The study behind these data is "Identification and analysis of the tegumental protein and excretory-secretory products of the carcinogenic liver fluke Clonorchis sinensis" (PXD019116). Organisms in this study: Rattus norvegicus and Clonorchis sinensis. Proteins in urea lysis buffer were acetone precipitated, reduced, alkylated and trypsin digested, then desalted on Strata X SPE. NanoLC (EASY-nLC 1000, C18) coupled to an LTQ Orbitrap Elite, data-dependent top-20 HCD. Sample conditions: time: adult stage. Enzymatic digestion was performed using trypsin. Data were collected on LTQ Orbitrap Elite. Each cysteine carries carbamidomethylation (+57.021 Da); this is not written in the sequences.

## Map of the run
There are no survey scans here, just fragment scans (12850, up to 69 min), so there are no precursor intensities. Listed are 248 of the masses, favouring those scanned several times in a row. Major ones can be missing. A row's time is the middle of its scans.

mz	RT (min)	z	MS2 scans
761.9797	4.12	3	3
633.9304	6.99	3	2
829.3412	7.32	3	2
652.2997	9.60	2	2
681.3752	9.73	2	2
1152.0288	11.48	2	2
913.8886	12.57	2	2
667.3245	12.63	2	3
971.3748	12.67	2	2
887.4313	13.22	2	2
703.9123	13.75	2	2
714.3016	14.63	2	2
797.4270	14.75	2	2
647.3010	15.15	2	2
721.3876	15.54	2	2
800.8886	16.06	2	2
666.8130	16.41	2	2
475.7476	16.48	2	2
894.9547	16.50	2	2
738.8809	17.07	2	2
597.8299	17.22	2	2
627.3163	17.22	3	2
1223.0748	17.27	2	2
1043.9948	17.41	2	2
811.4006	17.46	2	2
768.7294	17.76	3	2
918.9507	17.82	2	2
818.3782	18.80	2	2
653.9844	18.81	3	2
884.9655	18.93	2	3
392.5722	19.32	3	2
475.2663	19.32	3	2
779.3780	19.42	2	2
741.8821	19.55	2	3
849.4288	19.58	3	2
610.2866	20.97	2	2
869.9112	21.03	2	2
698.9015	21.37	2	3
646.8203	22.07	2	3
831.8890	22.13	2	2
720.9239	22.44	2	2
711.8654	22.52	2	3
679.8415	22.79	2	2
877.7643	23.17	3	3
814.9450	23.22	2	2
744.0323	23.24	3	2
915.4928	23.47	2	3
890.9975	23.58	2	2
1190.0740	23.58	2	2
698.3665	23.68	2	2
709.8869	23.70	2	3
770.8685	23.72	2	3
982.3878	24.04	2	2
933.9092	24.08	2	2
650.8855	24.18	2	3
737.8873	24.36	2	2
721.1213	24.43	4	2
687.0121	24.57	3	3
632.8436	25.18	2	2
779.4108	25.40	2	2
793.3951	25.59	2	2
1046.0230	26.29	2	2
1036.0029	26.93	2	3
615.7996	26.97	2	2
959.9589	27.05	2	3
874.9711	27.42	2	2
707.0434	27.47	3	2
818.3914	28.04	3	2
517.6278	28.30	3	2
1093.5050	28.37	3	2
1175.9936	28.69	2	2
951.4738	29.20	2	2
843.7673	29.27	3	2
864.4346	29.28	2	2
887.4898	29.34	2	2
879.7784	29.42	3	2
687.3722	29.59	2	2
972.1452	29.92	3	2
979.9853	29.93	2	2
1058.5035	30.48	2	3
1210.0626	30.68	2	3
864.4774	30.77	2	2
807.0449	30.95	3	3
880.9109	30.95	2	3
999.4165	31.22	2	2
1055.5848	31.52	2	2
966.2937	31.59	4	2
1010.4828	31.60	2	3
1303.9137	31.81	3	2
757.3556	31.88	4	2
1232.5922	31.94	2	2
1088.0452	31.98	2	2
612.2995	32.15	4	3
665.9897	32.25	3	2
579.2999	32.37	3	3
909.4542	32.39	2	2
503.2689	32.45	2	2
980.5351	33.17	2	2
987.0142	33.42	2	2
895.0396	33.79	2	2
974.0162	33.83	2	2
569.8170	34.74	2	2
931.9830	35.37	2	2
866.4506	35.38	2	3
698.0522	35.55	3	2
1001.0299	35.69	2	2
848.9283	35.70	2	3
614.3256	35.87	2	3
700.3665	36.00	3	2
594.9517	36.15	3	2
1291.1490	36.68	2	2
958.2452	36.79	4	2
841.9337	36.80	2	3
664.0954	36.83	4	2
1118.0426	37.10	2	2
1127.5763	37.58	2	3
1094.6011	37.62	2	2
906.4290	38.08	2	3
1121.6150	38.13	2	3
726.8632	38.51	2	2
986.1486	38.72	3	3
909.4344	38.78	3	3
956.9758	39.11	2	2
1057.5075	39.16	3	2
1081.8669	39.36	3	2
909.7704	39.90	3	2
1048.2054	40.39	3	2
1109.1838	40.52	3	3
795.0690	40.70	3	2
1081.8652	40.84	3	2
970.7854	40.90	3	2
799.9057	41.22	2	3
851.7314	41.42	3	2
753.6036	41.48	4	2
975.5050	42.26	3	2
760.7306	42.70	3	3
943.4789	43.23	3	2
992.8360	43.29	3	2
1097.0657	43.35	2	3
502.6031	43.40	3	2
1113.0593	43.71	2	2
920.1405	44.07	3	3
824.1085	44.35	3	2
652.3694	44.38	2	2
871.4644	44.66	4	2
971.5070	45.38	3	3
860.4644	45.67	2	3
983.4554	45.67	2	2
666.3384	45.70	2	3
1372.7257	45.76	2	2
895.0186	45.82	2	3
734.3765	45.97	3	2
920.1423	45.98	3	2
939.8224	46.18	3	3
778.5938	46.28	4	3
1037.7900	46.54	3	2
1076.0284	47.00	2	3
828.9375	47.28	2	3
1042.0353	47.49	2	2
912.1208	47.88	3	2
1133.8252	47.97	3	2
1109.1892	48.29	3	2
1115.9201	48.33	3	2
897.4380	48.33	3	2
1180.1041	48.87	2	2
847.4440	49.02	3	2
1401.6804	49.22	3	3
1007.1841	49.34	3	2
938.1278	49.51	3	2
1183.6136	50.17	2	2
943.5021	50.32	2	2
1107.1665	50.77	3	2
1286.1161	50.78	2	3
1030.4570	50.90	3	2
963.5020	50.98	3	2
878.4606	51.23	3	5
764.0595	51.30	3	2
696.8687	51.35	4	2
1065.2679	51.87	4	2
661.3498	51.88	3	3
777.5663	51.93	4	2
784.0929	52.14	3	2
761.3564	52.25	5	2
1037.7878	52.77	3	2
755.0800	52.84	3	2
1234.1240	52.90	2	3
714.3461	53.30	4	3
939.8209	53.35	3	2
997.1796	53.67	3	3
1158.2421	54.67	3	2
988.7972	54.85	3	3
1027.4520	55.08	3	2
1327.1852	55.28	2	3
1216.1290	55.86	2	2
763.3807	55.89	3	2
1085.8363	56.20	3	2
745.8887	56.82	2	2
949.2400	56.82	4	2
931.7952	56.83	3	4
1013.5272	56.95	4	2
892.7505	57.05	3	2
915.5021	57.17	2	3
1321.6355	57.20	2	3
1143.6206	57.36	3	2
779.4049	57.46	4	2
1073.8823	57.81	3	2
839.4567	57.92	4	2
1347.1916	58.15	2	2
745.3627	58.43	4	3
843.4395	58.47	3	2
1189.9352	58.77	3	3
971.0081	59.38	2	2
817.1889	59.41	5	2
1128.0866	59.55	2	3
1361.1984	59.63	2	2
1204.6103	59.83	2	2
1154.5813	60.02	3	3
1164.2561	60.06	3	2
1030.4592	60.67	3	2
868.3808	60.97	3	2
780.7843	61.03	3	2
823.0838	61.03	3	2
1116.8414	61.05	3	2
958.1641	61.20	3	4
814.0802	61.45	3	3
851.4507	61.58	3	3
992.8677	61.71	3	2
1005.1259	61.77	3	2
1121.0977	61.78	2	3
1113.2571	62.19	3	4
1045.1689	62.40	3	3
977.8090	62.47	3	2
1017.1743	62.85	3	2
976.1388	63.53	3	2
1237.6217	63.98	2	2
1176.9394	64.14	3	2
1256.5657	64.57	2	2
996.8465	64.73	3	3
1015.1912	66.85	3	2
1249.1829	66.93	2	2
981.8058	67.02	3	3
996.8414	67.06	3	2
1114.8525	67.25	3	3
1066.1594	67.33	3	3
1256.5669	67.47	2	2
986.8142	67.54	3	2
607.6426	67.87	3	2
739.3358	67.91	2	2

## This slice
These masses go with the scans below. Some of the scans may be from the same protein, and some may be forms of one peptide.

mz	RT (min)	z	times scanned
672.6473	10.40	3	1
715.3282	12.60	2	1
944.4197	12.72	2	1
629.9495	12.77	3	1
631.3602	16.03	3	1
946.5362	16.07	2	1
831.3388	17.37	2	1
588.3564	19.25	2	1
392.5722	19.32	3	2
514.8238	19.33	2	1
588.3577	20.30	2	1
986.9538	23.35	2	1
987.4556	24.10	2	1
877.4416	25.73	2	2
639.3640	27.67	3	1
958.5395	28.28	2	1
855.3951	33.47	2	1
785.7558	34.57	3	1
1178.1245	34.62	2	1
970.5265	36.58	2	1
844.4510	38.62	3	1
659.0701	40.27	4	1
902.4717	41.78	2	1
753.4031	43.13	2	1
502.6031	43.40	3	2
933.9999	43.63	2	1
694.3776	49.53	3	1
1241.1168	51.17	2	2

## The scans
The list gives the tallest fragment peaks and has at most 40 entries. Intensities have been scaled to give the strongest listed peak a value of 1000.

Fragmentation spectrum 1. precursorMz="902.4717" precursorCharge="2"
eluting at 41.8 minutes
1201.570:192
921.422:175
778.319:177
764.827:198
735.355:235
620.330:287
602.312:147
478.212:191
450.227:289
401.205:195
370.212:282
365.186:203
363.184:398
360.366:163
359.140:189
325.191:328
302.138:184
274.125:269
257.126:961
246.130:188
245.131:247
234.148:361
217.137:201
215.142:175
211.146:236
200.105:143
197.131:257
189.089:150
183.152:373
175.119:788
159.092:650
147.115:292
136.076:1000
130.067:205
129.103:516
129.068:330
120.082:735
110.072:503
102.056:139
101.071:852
What each peak is:
101.071 a2
129.068 b2
129.103 y1-H2O
147.115 y1
159.092 Imm-W
234.148 y2
257.126 b3
302.138 int DSV
359.140 int WDG
370.212 b4
401.205 int DSVV
450.227 y4
602.312 y6-H2O
620.330 y6
735.355 y7
921.422 y8
ID: GAQLLDSVVWDGLTDSK, 0.99
Protein: Acetyl-CoA C-acetyltransferase (CLF_108133, G7YHN5)

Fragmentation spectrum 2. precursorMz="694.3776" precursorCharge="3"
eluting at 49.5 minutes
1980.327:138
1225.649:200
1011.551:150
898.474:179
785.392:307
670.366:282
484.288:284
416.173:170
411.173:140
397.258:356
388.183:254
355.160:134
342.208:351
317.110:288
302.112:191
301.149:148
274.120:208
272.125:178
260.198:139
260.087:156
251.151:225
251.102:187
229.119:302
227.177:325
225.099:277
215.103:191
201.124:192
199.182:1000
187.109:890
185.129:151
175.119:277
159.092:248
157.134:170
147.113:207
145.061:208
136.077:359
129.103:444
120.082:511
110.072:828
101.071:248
What each peak is:
110.072 Imm-H
129.103 y1-H2O
145.061 int SG
147.113 y1
159.092 Imm-W
187.109 int VS
199.182 a2
201.124 int LD-CO
215.103 int DV
225.099 int SH
227.177 b2
229.119 int LD
251.151 int HL
260.087 int SGD
260.198 y2
272.125 int DGV
274.120 int WS
302.112 int DW
317.110 int SGDG
342.208 b3
397.258 y3
484.288 y4
670.366 y5
785.392 y6
898.474 y7
1011.551 y8
1225.649 y10
ID: LLDVSGDGVVDLLDWSHLK, 0.99
Protein: Proline dehydrogenase 1, mitochondrial (CLF_104095, G7YAY9)

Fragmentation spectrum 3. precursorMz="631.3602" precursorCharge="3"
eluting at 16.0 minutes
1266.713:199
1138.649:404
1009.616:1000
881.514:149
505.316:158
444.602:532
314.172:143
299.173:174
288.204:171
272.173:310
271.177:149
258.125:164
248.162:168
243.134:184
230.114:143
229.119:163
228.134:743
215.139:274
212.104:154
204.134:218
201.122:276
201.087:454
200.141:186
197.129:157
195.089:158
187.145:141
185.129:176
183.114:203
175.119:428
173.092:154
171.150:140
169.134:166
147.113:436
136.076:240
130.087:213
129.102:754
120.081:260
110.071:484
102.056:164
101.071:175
What each peak is:
101.071 Imm-Q
102.056 Imm-E
129.102 y1-H2O
130.087 y1-NH3
147.113 y1
200.141 a3
228.134 b3
248.162 y2
271.177 a4
299.173 b4
314.172 int LAE
505.316 y10++
1009.616 y10
1138.649 y11
1266.713 y12
ID: GGLAEVVQEPVVRPAAATK, 0.90
Protein: Proline dehydrogenase 1, mitochondrial (CLF_104095, G7YAY9)

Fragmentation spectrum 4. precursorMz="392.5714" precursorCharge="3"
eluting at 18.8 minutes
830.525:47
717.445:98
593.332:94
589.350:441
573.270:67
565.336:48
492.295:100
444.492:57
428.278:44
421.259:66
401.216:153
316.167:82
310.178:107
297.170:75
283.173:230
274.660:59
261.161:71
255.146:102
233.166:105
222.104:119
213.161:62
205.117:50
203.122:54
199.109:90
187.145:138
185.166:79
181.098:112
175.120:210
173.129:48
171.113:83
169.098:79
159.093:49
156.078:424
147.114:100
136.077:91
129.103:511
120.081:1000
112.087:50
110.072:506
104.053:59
What each peak is:
112.087 Imm-R-NH3
120.081 Imm-F
175.120 y1
316.167 int PAF
421.259 y3
492.295 y4
589.350 y5
717.445 y6
830.525 y7
ID: FPTLKPAFVR, 0.99
Protein: Acetyl-CoA C-acetyltransferase (CLF_108133, G7YHN5)

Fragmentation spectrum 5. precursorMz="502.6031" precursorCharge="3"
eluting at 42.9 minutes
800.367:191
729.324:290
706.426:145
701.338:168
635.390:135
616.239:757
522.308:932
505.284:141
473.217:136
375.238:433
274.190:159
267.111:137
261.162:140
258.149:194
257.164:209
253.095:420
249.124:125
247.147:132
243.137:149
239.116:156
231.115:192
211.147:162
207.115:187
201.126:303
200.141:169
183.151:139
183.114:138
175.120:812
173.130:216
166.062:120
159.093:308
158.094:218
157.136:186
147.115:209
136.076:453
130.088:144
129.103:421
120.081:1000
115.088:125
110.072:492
What each peak is:
110.072 Imm-H
120.081 Imm-F
158.094 y1-NH3
173.130 int TV-CO
175.120 y1
183.114 int TV-H2O
201.126 int TV
207.115 a2
231.115 int FT-H2O
239.116 int EH-CO
249.124 int FT
253.095 int HD
257.164 y2-NH3
261.162 int IF
267.111 int EH
274.190 y2
375.238 y3
505.284 y4-NH3
522.308 y4
616.239 b5
635.390 y5
706.426 y6
729.324 b6
800.367 b7
ID: SFEHDLAAIFTVR, 0.99
Protein: Proline dehydrogenase 1, mitochondrial (CLF_104095, G7YAY9)

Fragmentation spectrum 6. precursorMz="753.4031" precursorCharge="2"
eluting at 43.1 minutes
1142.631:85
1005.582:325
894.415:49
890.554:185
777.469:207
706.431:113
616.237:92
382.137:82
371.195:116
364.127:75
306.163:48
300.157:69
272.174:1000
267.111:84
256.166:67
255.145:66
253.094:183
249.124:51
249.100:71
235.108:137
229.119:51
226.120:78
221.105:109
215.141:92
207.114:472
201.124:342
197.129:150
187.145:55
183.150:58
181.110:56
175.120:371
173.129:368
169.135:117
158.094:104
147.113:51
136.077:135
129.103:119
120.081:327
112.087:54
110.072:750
Same neutral mass as scan 5, in a different charge state and at about the same time. The peaks in common include scan 5's b5, y1 and y6.
What each peak is:
110.072 Imm-H
112.087 Imm-R-NH3
120.081 Imm-F
158.094 y1-NH3
173.129 int TV-CO
175.120 y1
201.124 int TV
207.114 a2
229.119 int DL
235.108 b2
249.100 int EH-H2O
249.124 int FT
253.094 int HD
256.166 int LAA
267.111 int EH
300.157 int DLA
364.127 int EHD-H2O
371.195 int DLAA
382.137 int EHD
616.237 b5
706.431 y6
777.469 y7
890.554 y8
1005.582 y9
1142.631 y10
ID: SFEHDLAAIFTVR, 0.99
Protein: Proline dehydrogenase 1, mitochondrial (CLF_104095, G7YAY9)

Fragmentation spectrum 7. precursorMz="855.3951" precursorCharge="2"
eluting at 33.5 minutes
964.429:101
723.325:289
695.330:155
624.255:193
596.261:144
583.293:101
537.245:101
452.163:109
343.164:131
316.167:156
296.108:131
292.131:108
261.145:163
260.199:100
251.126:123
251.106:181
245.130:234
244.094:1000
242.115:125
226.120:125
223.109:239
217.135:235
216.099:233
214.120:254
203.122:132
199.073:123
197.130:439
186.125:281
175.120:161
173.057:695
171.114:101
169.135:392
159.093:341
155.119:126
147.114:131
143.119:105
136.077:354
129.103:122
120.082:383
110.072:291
What each peak is:
120.082 Imm-F
129.103 y1-H2O
136.077 Imm-Y
147.114 y1
173.057 b2
216.099 a3
244.094 b3
260.199 y2
343.164 b4
452.163 int YQC
583.293 y4
ID: DGAVMFNTYQCYLK, 0.90
Protein: Proline dehydrogenase 1, mitochondrial (CLF_104095, G7YAY9)

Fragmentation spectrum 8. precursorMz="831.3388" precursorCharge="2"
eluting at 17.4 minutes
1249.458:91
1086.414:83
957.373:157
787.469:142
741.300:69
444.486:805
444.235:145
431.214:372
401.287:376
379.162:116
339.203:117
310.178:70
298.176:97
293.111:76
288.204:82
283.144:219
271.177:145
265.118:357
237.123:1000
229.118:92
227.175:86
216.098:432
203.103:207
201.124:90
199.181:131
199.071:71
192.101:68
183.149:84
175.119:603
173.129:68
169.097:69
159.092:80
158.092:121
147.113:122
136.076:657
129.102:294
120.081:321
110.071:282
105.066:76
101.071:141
What each peak is:
101.071 Imm-Q
120.081 Imm-F
136.076 Imm-Y
158.092 y1-NH3
175.119 y1
237.123 a2
265.118 b2
293.111 int YE
741.300 y5
957.373 y7
1086.414 y8
ID: TYFYESEYQCDR at M+1, 0.99
Protein: Proline dehydrogenase 1, mitochondrial (CLF_104095, G7YAY9)

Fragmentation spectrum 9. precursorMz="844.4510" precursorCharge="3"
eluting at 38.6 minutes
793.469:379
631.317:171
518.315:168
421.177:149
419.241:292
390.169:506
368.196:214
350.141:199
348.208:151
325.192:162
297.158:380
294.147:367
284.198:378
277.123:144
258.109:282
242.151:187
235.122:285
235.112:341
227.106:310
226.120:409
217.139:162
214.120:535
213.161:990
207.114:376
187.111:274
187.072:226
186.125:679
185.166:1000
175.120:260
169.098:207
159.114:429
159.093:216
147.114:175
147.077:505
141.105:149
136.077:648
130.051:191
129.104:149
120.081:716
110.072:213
What each peak is:
110.072 Imm-H
120.081 Imm-F
136.077 Imm-Y
147.114 y1
185.166 a2
213.161 b2
258.109 int ADA
284.198 b3
419.241 int IAPH
793.469 y7
ID: IVAYADAATDTIDFSIAPHLAVEK, 0.60
Protein: Acetyl-CoA C-acetyltransferase (CLF_108133, G7YHN5), if the peptide is right

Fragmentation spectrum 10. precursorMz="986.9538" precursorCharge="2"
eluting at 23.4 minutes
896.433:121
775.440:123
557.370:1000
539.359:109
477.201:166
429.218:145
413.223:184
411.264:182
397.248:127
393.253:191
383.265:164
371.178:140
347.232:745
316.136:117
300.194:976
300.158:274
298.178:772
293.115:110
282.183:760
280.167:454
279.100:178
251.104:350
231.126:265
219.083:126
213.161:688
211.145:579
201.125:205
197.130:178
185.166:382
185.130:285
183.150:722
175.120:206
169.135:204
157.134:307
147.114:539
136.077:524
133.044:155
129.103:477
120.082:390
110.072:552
What each peak is:
129.103 y1-H2O
133.044 Imm-C(cam)
136.077 Imm-Y
147.114 y1
157.134 a2
185.130 b2
300.158 b3
896.433 y8
ID: ALDYEDPICPTYDATTK, 0.40
Protein: Proline dehydrogenase 1, mitochondrial (CLF_104095, G7YAY9), if the peptide is right

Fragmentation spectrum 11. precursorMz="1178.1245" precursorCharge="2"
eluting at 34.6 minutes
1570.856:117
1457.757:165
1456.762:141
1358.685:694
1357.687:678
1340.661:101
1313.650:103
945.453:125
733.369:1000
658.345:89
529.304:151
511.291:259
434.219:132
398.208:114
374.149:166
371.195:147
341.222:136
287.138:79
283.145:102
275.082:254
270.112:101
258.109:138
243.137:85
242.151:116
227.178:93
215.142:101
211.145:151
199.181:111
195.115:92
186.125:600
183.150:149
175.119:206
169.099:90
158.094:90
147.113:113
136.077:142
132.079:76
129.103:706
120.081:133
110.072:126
What each peak is:
158.094 y1-NH3
175.119 y1
270.112 b3-H2O
341.222 int QLV
371.195 int LEQ
398.208 b4-H2O
434.219 y3
511.291 b5-H2O
529.304 b5
658.345 b6
733.369 y6
945.453 y8
1340.661 y12-NH3
1357.687 y12
1358.685 y12 isotope
1456.762 y13
1457.757 y13 isotope
ID: ETGKLEQLVPTLTPDGLEQMR, 0.90
Protein: Proline dehydrogenase 1, mitochondrial (CLF_104095, G7YAY9)

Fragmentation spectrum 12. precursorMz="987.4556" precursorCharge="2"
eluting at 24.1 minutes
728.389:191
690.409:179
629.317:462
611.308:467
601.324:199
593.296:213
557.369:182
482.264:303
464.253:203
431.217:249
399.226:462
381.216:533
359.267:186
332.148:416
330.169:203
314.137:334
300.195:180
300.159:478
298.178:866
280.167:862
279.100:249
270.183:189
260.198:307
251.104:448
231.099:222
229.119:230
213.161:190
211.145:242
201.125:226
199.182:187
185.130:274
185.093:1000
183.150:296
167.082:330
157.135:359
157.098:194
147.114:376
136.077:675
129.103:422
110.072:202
What each peak is: none
ID: unidentified

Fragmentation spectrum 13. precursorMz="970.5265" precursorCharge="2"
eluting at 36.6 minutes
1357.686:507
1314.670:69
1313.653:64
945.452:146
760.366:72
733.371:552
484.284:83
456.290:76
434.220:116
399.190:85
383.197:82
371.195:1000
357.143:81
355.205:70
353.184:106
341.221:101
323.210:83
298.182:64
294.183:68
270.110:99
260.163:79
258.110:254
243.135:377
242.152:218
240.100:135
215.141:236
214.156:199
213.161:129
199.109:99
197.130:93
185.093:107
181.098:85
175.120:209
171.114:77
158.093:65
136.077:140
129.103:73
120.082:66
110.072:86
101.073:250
Against scan 11, the neutral mass is about 415.20 Da lighter. Shared peaks include scan 11's y1, y3, y6, y8 and y12.
What each peak is:
101.073 Imm-Q
158.093 y1-NH3
171.114 int GL
175.120 y1
181.098 int PT-H2O
197.130 int VP
199.109 int PT
213.161 int LV
214.156 int QL-CO
215.141 a2
240.100 int EQ-H2O
242.152 int QL
243.135 b2
258.110 int EQ
270.110 int PDG
341.221 int QLV
353.184 b3-H2O
371.195 b3
383.197 int PDGL
434.220 y3
484.284 b4
733.371 y6
945.452 y8
1357.686 y12
ID: LEQLVPTLTPDGLEQMR, 0.99
Protein: Proline dehydrogenase 1, mitochondrial (CLF_104095, G7YAY9)

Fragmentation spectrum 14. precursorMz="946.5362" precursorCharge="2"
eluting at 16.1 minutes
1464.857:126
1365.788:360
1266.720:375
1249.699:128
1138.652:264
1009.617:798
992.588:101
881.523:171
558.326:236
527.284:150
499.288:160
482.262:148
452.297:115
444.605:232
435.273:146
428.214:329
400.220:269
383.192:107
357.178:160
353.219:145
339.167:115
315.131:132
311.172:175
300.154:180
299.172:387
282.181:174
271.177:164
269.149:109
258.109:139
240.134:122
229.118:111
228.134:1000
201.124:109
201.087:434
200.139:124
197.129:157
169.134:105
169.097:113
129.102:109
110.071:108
Same neutral mass as scan 3, in a different charge state and at about the same time. The peaks in common include scan 3's b3, b4, y10, y11 and y12.
What each peak is:
129.102 y1-H2O
169.097 int PA
169.134 int PV-CO
197.129 int PV
200.139 a3
201.087 int AE
201.124 int EV-CO
228.134 b3
229.118 int EV
240.134 int PAA
258.109 int QE
271.177 a4
299.172 b4
300.154 int AEV
311.172 int PAAA
339.167 int VQE-H2O
357.178 int VQE
400.220 a5
428.214 b5
452.297 int PVVR
499.288 a6
527.284 b6
558.326 y6
992.588 y10-NH3
1009.617 y10
1138.652 y11
1249.699 y12-NH3
1266.720 y12
1365.788 y13
1464.857 y14
ID: GGLAEVVQEPVVRPAAATK, 0.90
Protein: Proline dehydrogenase 1, mitochondrial (CLF_104095, G7YAY9)

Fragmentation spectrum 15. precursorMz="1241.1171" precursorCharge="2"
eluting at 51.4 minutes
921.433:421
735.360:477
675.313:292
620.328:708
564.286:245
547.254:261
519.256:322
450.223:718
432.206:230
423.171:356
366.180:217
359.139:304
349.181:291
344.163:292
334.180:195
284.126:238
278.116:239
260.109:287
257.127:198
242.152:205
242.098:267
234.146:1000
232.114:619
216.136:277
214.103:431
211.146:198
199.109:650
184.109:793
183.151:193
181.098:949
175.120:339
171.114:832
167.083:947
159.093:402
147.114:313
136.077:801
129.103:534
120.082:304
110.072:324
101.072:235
Relative to scan 1, this peptide measures about 677.29 Da heavier. Shared peaks include that scan's y1, y2, y4, y6, y7 and y8.
What each peak is:
101.072 a1
129.103 y1-H2O
136.077 Imm-Y
147.114 y1
159.093 Imm-W
216.136 y2-H2O
232.114 a2
234.146 y2
242.098 b2-H2O
257.127 int GAQ
260.109 b2
278.116 int YGG
359.139 int WDG
450.223 y4
547.254 int PTYGGA
620.328 y6
735.360 y7
921.433 y8
ID: QMPTYGGAQLLDSVVWDGLTDSK, 0.90
Protein: Acetyl-CoA C-acetyltransferase (CLF_108133, G7YHN5)

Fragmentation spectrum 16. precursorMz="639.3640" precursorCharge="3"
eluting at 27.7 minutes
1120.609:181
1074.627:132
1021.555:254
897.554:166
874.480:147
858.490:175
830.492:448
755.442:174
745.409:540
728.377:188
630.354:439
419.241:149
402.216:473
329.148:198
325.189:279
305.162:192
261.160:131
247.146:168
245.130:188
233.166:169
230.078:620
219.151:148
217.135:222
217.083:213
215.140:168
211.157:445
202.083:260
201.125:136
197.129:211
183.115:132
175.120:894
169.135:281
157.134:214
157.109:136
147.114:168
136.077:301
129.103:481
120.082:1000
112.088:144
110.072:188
What each peak is:
120.082 Imm-F
129.103 y1-H2O
147.114 y1
202.083 a2
230.078 b2
325.189 int PVQ
329.148 b3
897.554 y8
ID: NDVFLSEITPVQIANKK, 0.90
Protein: Acetyl-CoA C-acetyltransferase (CLF_108133, G7YHN5)

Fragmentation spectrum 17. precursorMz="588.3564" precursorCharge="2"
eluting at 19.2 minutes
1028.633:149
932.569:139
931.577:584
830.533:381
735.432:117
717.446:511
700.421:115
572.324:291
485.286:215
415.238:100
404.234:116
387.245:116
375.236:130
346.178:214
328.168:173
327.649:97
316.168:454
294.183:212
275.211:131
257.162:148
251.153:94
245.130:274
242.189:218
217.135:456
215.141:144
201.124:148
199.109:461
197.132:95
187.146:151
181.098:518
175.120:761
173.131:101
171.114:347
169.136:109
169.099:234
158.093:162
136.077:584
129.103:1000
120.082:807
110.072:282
Same neutral mass as scan 4, at another charge and at about the same time. Shared peaks include scan 4's y1, y6 and y7.
What each peak is:
120.082 Imm-F
158.093 y1-NH3
169.099 int PA
171.114 int PT-CO
175.120 y1
181.098 int PT-H2O
187.146 int TL-CO
197.132 int TL-H2O
199.109 int PT
215.141 int TL
217.135 a2
242.189 int LK
245.130 b2
257.162 y2-NH3
294.183 b5++
316.168 int PAF
328.168 b3-H2O
346.178 b3
404.234 y3-NH3
415.238 int PAFV
572.324 y5-NH3
700.421 y6-NH3
717.446 y6
830.533 y7
931.577 y8
1028.633 y9
ID: FPTLKPAFVR, 0.99
Protein: Acetyl-CoA C-acetyltransferase (CLF_108133, G7YHN5)

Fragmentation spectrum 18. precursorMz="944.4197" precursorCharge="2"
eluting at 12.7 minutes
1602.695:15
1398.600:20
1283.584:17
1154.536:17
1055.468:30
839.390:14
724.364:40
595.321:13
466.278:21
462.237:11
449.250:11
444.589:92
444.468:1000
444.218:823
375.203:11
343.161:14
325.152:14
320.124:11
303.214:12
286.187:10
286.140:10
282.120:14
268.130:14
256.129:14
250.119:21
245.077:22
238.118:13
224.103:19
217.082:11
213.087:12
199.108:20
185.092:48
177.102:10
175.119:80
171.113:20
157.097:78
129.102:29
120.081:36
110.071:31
What each peak is:
120.081 Imm-F
157.097 a2
175.119 y1
185.092 b2
268.130 b3-H2O
286.140 b3
286.187 y2-NH3
303.214 y2
325.152 b4-H2O
343.161 b4
449.250 y3-NH3
466.278 y3
595.321 y4
724.364 y5
839.390 y6
1055.468 y8
1154.536 y9
1283.584 y10
1398.600 y11
1602.695 y13
ID: SPTGFDEVSEDEEYKR, 0.99
Protein: Acetyl-CoA C-acetyltransferase (CLF_108133, G7YHN5)

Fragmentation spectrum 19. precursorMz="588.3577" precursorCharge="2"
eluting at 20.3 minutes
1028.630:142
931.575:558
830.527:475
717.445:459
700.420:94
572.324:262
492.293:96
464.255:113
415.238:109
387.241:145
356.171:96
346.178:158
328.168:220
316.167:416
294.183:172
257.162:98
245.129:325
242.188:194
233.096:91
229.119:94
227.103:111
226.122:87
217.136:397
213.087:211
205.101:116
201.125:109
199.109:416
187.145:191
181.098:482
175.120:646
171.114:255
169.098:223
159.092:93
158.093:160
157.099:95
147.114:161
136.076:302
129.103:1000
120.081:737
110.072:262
The same precursor as scan 17. The peaks in common include that scan's b2, b3, b5++, y1, y6, y7, y8 and y9.
What each peak is:
120.081 Imm-F
158.093 y1-NH3
169.098 int PA
171.114 int PT-CO
175.120 y1
181.098 int PT-H2O
199.109 int PT
217.136 a2
242.188 int LK
245.129 b2
257.162 y2-NH3
294.183 b5++
316.167 int PAF
328.168 b3-H2O
346.178 b3
415.238 int PAFV
492.293 y4
572.324 y5-NH3
700.420 y6-NH3
717.445 y6
830.527 y7
931.575 y8
1028.630 y9
ID: FPTLKPAFVR, 0.99
Protein: Acetyl-CoA C-acetyltransferase (CLF_108133, G7YHN5)

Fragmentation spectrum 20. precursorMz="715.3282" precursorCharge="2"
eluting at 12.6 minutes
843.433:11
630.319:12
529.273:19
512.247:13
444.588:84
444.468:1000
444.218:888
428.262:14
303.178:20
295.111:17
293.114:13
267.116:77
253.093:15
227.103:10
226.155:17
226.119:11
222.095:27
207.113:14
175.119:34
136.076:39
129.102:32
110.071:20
What each peak is:
136.076 Imm-Y
175.119 y1
267.116 a2
295.111 b2
303.178 y2
512.247 y4-NH3
529.273 y4
630.319 y5
843.433 y7
ID: MYEYNVTPEQR, 0.90
Protein: Proline dehydrogenase 1, mitochondrial (CLF_104095, G7YAY9)

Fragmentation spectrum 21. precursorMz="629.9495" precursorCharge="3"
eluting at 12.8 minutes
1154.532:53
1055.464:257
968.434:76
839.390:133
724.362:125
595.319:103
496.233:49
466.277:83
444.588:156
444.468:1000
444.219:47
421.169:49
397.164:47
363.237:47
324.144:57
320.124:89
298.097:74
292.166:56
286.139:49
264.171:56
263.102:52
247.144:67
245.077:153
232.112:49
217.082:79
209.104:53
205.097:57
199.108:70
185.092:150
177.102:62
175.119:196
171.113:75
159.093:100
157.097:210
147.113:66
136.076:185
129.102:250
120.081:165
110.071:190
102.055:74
The same neutral mass as scan 18, in a different charge state and at about the same time. The peaks in common include scan 18's b3, y1, y3, y4, y5, y6, y8 and y9.
What each peak is:
102.055 Imm-E
120.081 Imm-F
136.076 Imm-Y
157.097 a2
175.119 y1
185.092 b2
286.139 b3
320.124 int GFD
421.169 int TGFD
466.277 y3
595.319 y4
724.362 y5
839.390 y6
968.434 y7
1055.464 y8
1154.532 y9
ID: SPTGFDEVSEDEEYKR, 0.99
Protein: Acetyl-CoA C-acetyltransferase (CLF_108133, G7YHN5)

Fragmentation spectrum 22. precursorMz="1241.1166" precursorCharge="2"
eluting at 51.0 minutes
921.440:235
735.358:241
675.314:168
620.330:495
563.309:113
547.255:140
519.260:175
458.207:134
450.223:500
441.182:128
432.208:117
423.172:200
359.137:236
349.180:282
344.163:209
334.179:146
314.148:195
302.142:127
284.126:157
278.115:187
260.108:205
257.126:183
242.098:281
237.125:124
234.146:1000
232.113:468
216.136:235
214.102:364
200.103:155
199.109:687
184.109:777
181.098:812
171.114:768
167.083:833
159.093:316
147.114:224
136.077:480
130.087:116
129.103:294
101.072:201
The same precursor as scan 15 and at about the same time. Recurring here: that scan's b2, y1, y2, y4, y6, y7 and y8.
What each peak is:
101.072 a1
129.103 y1-H2O
130.087 y1-NH3
136.077 Imm-Y
147.114 y1
159.093 Imm-W
171.114 int GL
181.098 int PT-H2O
199.109 int PT
200.103 int AQ
216.136 y2-H2O
232.113 a2
234.146 y2
242.098 b2-H2O
257.126 int GAQ
260.108 b2
278.115 int YGG
314.148 int GGAQ
359.137 int WDG
432.208 y4-H2O
441.182 b4-NH3
450.223 y4
458.207 b4
547.255 int PTYGGA
563.309 y5
620.330 y6
735.358 y7
921.440 y8
ID: QMPTYGGAQLLDSVVWDGLTDSK, 0.90
Protein: Acetyl-CoA C-acetyltransferase (CLF_108133, G7YHN5)

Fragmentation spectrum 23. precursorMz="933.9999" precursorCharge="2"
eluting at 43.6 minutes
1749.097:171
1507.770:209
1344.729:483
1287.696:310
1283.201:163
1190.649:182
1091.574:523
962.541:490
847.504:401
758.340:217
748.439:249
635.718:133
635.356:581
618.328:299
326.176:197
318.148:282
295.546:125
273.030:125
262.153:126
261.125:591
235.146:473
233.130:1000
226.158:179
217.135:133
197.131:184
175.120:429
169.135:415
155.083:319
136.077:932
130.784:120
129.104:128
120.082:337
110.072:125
What each peak is:
136.077 Imm-Y
155.083 int GP
169.135 int VP-CO
175.120 y1
197.131 int VP
233.130 int PY-CO
235.146 a2
261.125 int PY
262.153 y2
318.148 int PYG
618.328 y5-NH3
635.356 y5
748.439 y6
847.504 y7
962.541 y8
1091.574 y9
1190.649 y10
1287.696 y11
1344.729 y12
1507.770 y13
ID: YVPYGPVEDVLPYLSR, 0.98
Protein: Proline dehydrogenase 1, mitochondrial (CLF_104095, G7YAY9)

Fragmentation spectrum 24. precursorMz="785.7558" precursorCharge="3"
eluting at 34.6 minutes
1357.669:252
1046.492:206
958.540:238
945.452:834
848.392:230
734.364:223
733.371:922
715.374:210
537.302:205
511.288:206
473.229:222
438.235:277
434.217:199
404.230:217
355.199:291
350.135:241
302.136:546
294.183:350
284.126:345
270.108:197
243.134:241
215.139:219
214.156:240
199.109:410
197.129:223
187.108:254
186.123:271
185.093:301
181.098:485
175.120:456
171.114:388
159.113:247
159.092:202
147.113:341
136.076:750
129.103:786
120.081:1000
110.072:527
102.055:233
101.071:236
The same neutral mass as scan 11, in a different charge state and at about the same time. Recurring here: scan 11's y1, y3, y6, y8 and y12.
What each peak is:
101.071 Imm-Q
102.055 a1
175.120 y1
270.108 b3-H2O
434.217 y3
473.229 y8++
511.288 b5-H2O
733.371 y6
848.392 y7
945.452 y8
1046.492 y9
1357.669 y12
ID: ETGKLEQLVPTLTPDGLEQMR, 0.90
Protein: Proline dehydrogenase 1, mitochondrial (CLF_104095, G7YAY9)

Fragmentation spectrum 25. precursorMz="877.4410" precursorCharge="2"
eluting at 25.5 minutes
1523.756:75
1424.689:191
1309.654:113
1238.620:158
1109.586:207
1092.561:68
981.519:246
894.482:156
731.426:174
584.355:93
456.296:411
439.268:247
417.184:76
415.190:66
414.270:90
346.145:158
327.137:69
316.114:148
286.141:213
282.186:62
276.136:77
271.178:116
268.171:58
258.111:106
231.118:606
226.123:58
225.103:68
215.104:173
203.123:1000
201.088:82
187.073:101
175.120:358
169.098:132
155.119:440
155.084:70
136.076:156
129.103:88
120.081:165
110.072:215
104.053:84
What each peak is:
104.053 Imm-M
120.081 Imm-F
136.076 Imm-Y
169.098 int PA
175.120 y1
187.073 int DA
201.088 int AE
203.123 a2
215.104 int VD
231.118 b2
258.111 int EQ
271.178 y2-NH3
276.136 int FQ
286.141 int VDA
316.114 int DAE
346.145 int MVD
417.184 int MVDA
439.268 y4-NH3
456.296 y4
584.355 y5
731.426 y6
894.482 y7
981.519 y8
1092.561 y9-NH3
1109.586 y9
1238.620 y10
1309.654 y11
1424.689 y12
1523.756 y13
ID: VMVDAEQSYFQPAIR, 0.99
Protein: Proline dehydrogenase 1, mitochondrial (CLF_104095, G7YAY9)

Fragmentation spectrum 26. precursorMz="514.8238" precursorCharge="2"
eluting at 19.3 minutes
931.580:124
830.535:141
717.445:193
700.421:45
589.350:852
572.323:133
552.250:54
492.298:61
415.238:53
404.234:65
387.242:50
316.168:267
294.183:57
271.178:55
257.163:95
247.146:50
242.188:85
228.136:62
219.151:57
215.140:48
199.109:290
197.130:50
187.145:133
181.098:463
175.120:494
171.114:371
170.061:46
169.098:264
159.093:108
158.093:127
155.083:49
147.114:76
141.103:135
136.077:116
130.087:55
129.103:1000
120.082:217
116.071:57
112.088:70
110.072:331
Compared with scan 4, this peptide measures about 147.06 Da lighter. Recurring here: that scan's y1, y4, y5, y6 and y7.
What each peak is:
112.088 Imm-R-NH3
120.082 Imm-F
141.103 int PA-CO
158.093 y1-NH3
169.098 int PA
171.114 a2
175.120 y1
181.098 b2-H2O
187.145 int TL-CO
197.130 int TL-H2O
199.109 b2
215.140 int TL
219.151 int FV-CO
242.188 int LK
247.146 int FV
257.163 y2-NH3
294.183 b3-H2O
316.168 int PAF
404.234 y3-NH3
415.238 int PAFV
492.298 y4
572.323 y5-NH3
589.350 y5
700.421 y6-NH3
717.445 y6
830.535 y7
931.580 y8
ID: PTLKPAFVR, 0.99
Protein: Acetyl-CoA C-acetyltransferase (CLF_108133, G7YHN5)

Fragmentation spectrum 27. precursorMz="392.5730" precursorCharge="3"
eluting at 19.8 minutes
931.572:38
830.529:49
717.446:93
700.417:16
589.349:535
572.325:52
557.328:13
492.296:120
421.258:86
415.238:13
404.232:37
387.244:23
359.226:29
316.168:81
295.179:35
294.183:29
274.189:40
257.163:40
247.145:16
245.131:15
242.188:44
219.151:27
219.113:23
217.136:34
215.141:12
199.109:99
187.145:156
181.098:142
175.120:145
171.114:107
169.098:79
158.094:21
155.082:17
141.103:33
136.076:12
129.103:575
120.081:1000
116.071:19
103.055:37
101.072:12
The same neutral mass as scan 17, in a different charge state. Shared peaks include that scan's b2, b5++, y1, y6, y7 and y8.
What each peak is:
120.081 Imm-F
141.103 int PA-CO
158.094 y1-NH3
169.098 int PA
171.114 int PT-CO
175.120 y1
181.098 int PT-H2O
187.145 int TL-CO
199.109 int PT
215.141 int TL
217.136 a2
219.113 int AF
219.151 int FV-CO
242.188 int LK
245.131 b2
247.145 int FV
257.163 y2-NH3
274.189 y2
294.183 b5++
295.179 y5++
316.168 int PAF
359.226 y6++
404.232 y3-NH3
415.238 int PAFV
421.258 y3
492.296 y4
572.325 y5-NH3
589.349 y5
700.417 y6-NH3
717.446 y6
830.529 y7
931.572 y8
ID: FPTLKPAFVR, 0.99
Protein: Acetyl-CoA C-acetyltransferase (CLF_108133, G7YHN5)

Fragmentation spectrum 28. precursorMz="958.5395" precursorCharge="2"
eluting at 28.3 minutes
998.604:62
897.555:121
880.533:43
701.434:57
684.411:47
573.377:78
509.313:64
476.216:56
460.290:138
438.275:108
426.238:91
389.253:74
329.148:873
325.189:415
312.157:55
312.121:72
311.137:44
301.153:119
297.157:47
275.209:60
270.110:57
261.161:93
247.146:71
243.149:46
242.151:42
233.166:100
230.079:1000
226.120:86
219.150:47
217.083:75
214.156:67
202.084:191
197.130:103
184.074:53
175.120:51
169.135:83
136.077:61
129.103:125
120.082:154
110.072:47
The same neutral mass as scan 16, at another charge. Shared peaks include that scan's b2, b3 and y8.
What each peak is:
120.082 Imm-F
129.103 y1-H2O
169.135 int PV-CO
197.130 int PV
202.084 a2
214.156 int QI-CO
217.083 int SE
219.150 int VF-CO
230.079 b2
233.166 int FL-CO
242.151 int QI
243.149 int NK
247.146 int VF
261.161 int FL
275.209 y2
301.153 a3
311.137 b3-H2O
312.121 b3-NH3
325.189 int PVQ
329.148 b3
389.253 y3
426.238 int TPVQ
438.275 int PVQI
460.290 y4
476.216 b4
509.313 int PVQIA
573.377 y5
684.411 y6-NH3
701.434 y6
880.533 y8-NH3
897.555 y8
998.604 y9
ID: NDVFLSEITPVQIANKK, 0.99
Protein: Acetyl-CoA C-acetyltransferase (CLF_108133, G7YHN5)

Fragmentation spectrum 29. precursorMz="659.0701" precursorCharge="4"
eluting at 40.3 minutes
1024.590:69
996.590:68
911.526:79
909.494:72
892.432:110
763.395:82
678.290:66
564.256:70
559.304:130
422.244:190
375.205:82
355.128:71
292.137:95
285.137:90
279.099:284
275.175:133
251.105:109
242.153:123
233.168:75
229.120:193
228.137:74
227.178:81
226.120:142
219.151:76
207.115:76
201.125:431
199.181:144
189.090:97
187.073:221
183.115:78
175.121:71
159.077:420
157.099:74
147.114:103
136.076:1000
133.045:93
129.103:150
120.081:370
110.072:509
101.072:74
What each peak is:
101.072 Imm-Q
110.072 Imm-H
120.081 Imm-F
129.103 y1-H2O
136.076 Imm-Y
147.114 y1
159.077 a2
187.073 b2
199.181 int LL-CO
201.125 y2-NH3
227.178 int LL
228.137 int LN
229.120 int DL
242.153 int LQ
251.105 int YD-CO
275.175 y3
279.099 int YD
285.137 int FH
422.244 y4
559.304 y5
763.395 y7
892.432 y8
ID: DAYDLLQQDLNHSEVEGFHFGAK, 0.90
Protein: Proline dehydrogenase 1, mitochondrial (CLF_104095, G7YAY9)

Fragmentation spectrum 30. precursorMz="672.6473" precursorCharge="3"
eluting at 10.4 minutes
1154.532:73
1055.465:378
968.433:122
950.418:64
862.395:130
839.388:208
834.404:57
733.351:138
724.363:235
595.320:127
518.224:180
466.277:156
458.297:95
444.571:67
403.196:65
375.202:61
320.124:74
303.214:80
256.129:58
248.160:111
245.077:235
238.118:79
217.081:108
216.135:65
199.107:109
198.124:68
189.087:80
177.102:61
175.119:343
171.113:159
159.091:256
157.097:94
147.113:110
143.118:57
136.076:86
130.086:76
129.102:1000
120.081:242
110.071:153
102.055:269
Against scan 21, the neutral mass is about 128.09 Da heavier. Recurring here: that scan's y1, y3, y4, y5, y6, y7, y8 and y9.
What each peak is:
102.055 Imm-E
120.081 Imm-F
136.076 Imm-Y
157.097 b3++
175.119 y1
189.087 int SE-CO
198.124 b2-H2O
199.107 b2-NH3
216.135 b2
217.081 int SE
238.118 int PTG-H2O
245.077 int DE
256.129 int PTG
303.214 y2
320.124 int GFD
403.196 int PTGF
466.277 y3
518.224 int PTGFD
595.320 y4
724.363 y5
733.351 b7
834.404 a8
839.388 y6
862.395 b8
950.418 y7-H2O
968.433 y7
1055.465 y8
1154.532 y9
ID: KSPTGFDEVSEDEEYKR, 0.99
Protein: Acetyl-CoA C-acetyltransferase (CLF_108133, G7YHN5)

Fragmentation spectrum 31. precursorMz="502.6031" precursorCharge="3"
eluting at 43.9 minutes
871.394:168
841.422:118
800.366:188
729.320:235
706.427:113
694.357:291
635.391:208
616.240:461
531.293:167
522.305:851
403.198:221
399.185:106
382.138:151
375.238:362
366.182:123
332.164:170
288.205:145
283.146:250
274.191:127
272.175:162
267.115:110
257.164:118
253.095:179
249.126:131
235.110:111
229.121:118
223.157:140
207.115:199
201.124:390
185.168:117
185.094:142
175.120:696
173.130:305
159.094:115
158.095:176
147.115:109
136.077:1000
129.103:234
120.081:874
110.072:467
The same precursor as scan 5. Recurring here: scan 5's b6, b7, y1, y2, y3, y4, y5 and y6.
What each peak is:
110.072 Imm-H
120.081 Imm-F
158.095 y1-NH3
173.130 int TV-CO
175.120 y1
201.124 int TV
207.115 a2
229.121 int DL
235.110 b2
249.126 int FT
253.095 int HD
257.164 y2-NH3
274.191 y2
366.182 int HDL
375.238 y3
382.138 int EHD
522.305 y4
616.240 b5
635.391 y5
706.427 y6
729.320 b6
800.366 b7
871.394 b8
ID: SFEHDLAAIFTVR, 0.99
Protein: Proline dehydrogenase 1, mitochondrial (CLF_104095, G7YAY9)

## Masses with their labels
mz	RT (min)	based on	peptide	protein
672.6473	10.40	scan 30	KSPTGFDEVSEDEEYKR	Acetyl-CoA C-acetyltransferase (G7YHN5)
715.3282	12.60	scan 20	MYEYNVTPEQR	Proline dehydrogenase 1, mitochondrial (G7YAY9)
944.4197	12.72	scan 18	SPTGFDEVSEDEEYKR	Acetyl-CoA C-acetyltransferase (G7YHN5)
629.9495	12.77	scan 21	SPTGFDEVSEDEEYKR	Acetyl-CoA C-acetyltransferase (G7YHN5)
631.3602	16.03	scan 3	GGLAEVVQEPVVRPAAATK	Proline dehydrogenase 1, mitochondrial (G7YAY9)
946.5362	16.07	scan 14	GGLAEVVQEPVVRPAAATK	Proline dehydrogenase 1, mitochondrial (G7YAY9)
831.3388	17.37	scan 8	TYFYESEYQCDR at M+1	Proline dehydrogenase 1, mitochondrial (G7YAY9)
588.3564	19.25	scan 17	FPTLKPAFVR	Acetyl-CoA C-acetyltransferase (G7YHN5)
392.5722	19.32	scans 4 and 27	FPTLKPAFVR	Acetyl-CoA C-acetyltransferase (G7YHN5)
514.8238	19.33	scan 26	PTLKPAFVR	Acetyl-CoA C-acetyltransferase (G7YHN5)
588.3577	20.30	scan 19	FPTLKPAFVR	Acetyl-CoA C-acetyltransferase (G7YHN5)
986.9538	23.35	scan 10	ALDYEDPICPTYDATTK (only a guess)	Proline dehydrogenase 1, mitochondrial (G7YAY9), if the peptide is right
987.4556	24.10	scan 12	unassigned	-
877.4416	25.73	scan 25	VMVDAEQSYFQPAIR	Proline dehydrogenase 1, mitochondrial (G7YAY9)
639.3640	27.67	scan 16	NDVFLSEITPVQIANKK	Acetyl-CoA C-acetyltransferase (G7YHN5)
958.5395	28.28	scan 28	NDVFLSEITPVQIANKK	Acetyl-CoA C-acetyltransferase (G7YHN5)
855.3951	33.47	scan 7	DGAVMFNTYQCYLK	Proline dehydrogenase 1, mitochondrial (G7YAY9)
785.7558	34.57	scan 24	ETGKLEQLVPTLTPDGLEQMR	Proline dehydrogenase 1, mitochondrial (G7YAY9)
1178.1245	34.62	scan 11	ETGKLEQLVPTLTPDGLEQMR	Proline dehydrogenase 1, mitochondrial (G7YAY9)
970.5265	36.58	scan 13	LEQLVPTLTPDGLEQMR	Proline dehydrogenase 1, mitochondrial (G7YAY9)
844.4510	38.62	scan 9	IVAYADAATDTIDFSIAPHLAVEK (uncertain)	Acetyl-CoA C-acetyltransferase (G7YHN5), if the peptide is right
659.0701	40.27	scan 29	DAYDLLQQDLNHSEVEGFHFGAK	Proline dehydrogenase 1, mitochondrial (G7YAY9)
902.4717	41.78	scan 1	GAQLLDSVVWDGLTDSK	Acetyl-CoA C-acetyltransferase (G7YHN5)
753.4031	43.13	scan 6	SFEHDLAAIFTVR	Proline dehydrogenase 1, mitochondrial (G7YAY9)
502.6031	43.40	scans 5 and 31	SFEHDLAAIFTVR	Proline dehydrogenase 1, mitochondrial (G7YAY9)
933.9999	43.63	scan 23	YVPYGPVEDVLPYLSR	Proline dehydrogenase 1, mitochondrial (G7YAY9)
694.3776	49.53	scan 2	LLDVSGDGVVDLLDWSHLK	Proline dehydrogenase 1, mitochondrial (G7YAY9)
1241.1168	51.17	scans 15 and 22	QMPTYGGAQLLDSVVWDGLTDSK	Acetyl-CoA C-acetyltransferase (G7YHN5)

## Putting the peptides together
- Scans 1, 4, 15, 16, 17, 18, 19, 21, 22, 26, 27, 28 and 30: 7 peptides of Acetyl-CoA C-acetyltransferase (CLF_108133, G7YHN5). These scans cover residues 57-79, 119-151 and 157-166 of its 284 residues. Scan 9 may belong here too.
- Scans 2, 3, 5, 6, 7, 8, 11, 13, 14, 20, 23, 24, 25, 29 and 31: 11 peptides of Proline dehydrogenase 1, mitochondrial (CLF_104095, G7YAY9). These scans cover residues 22-40, 60-71, 168-199, 202-222, 242-256, 269-305, 377-387 and 415-430 of its 869 residues. Scan 10 may belong here too.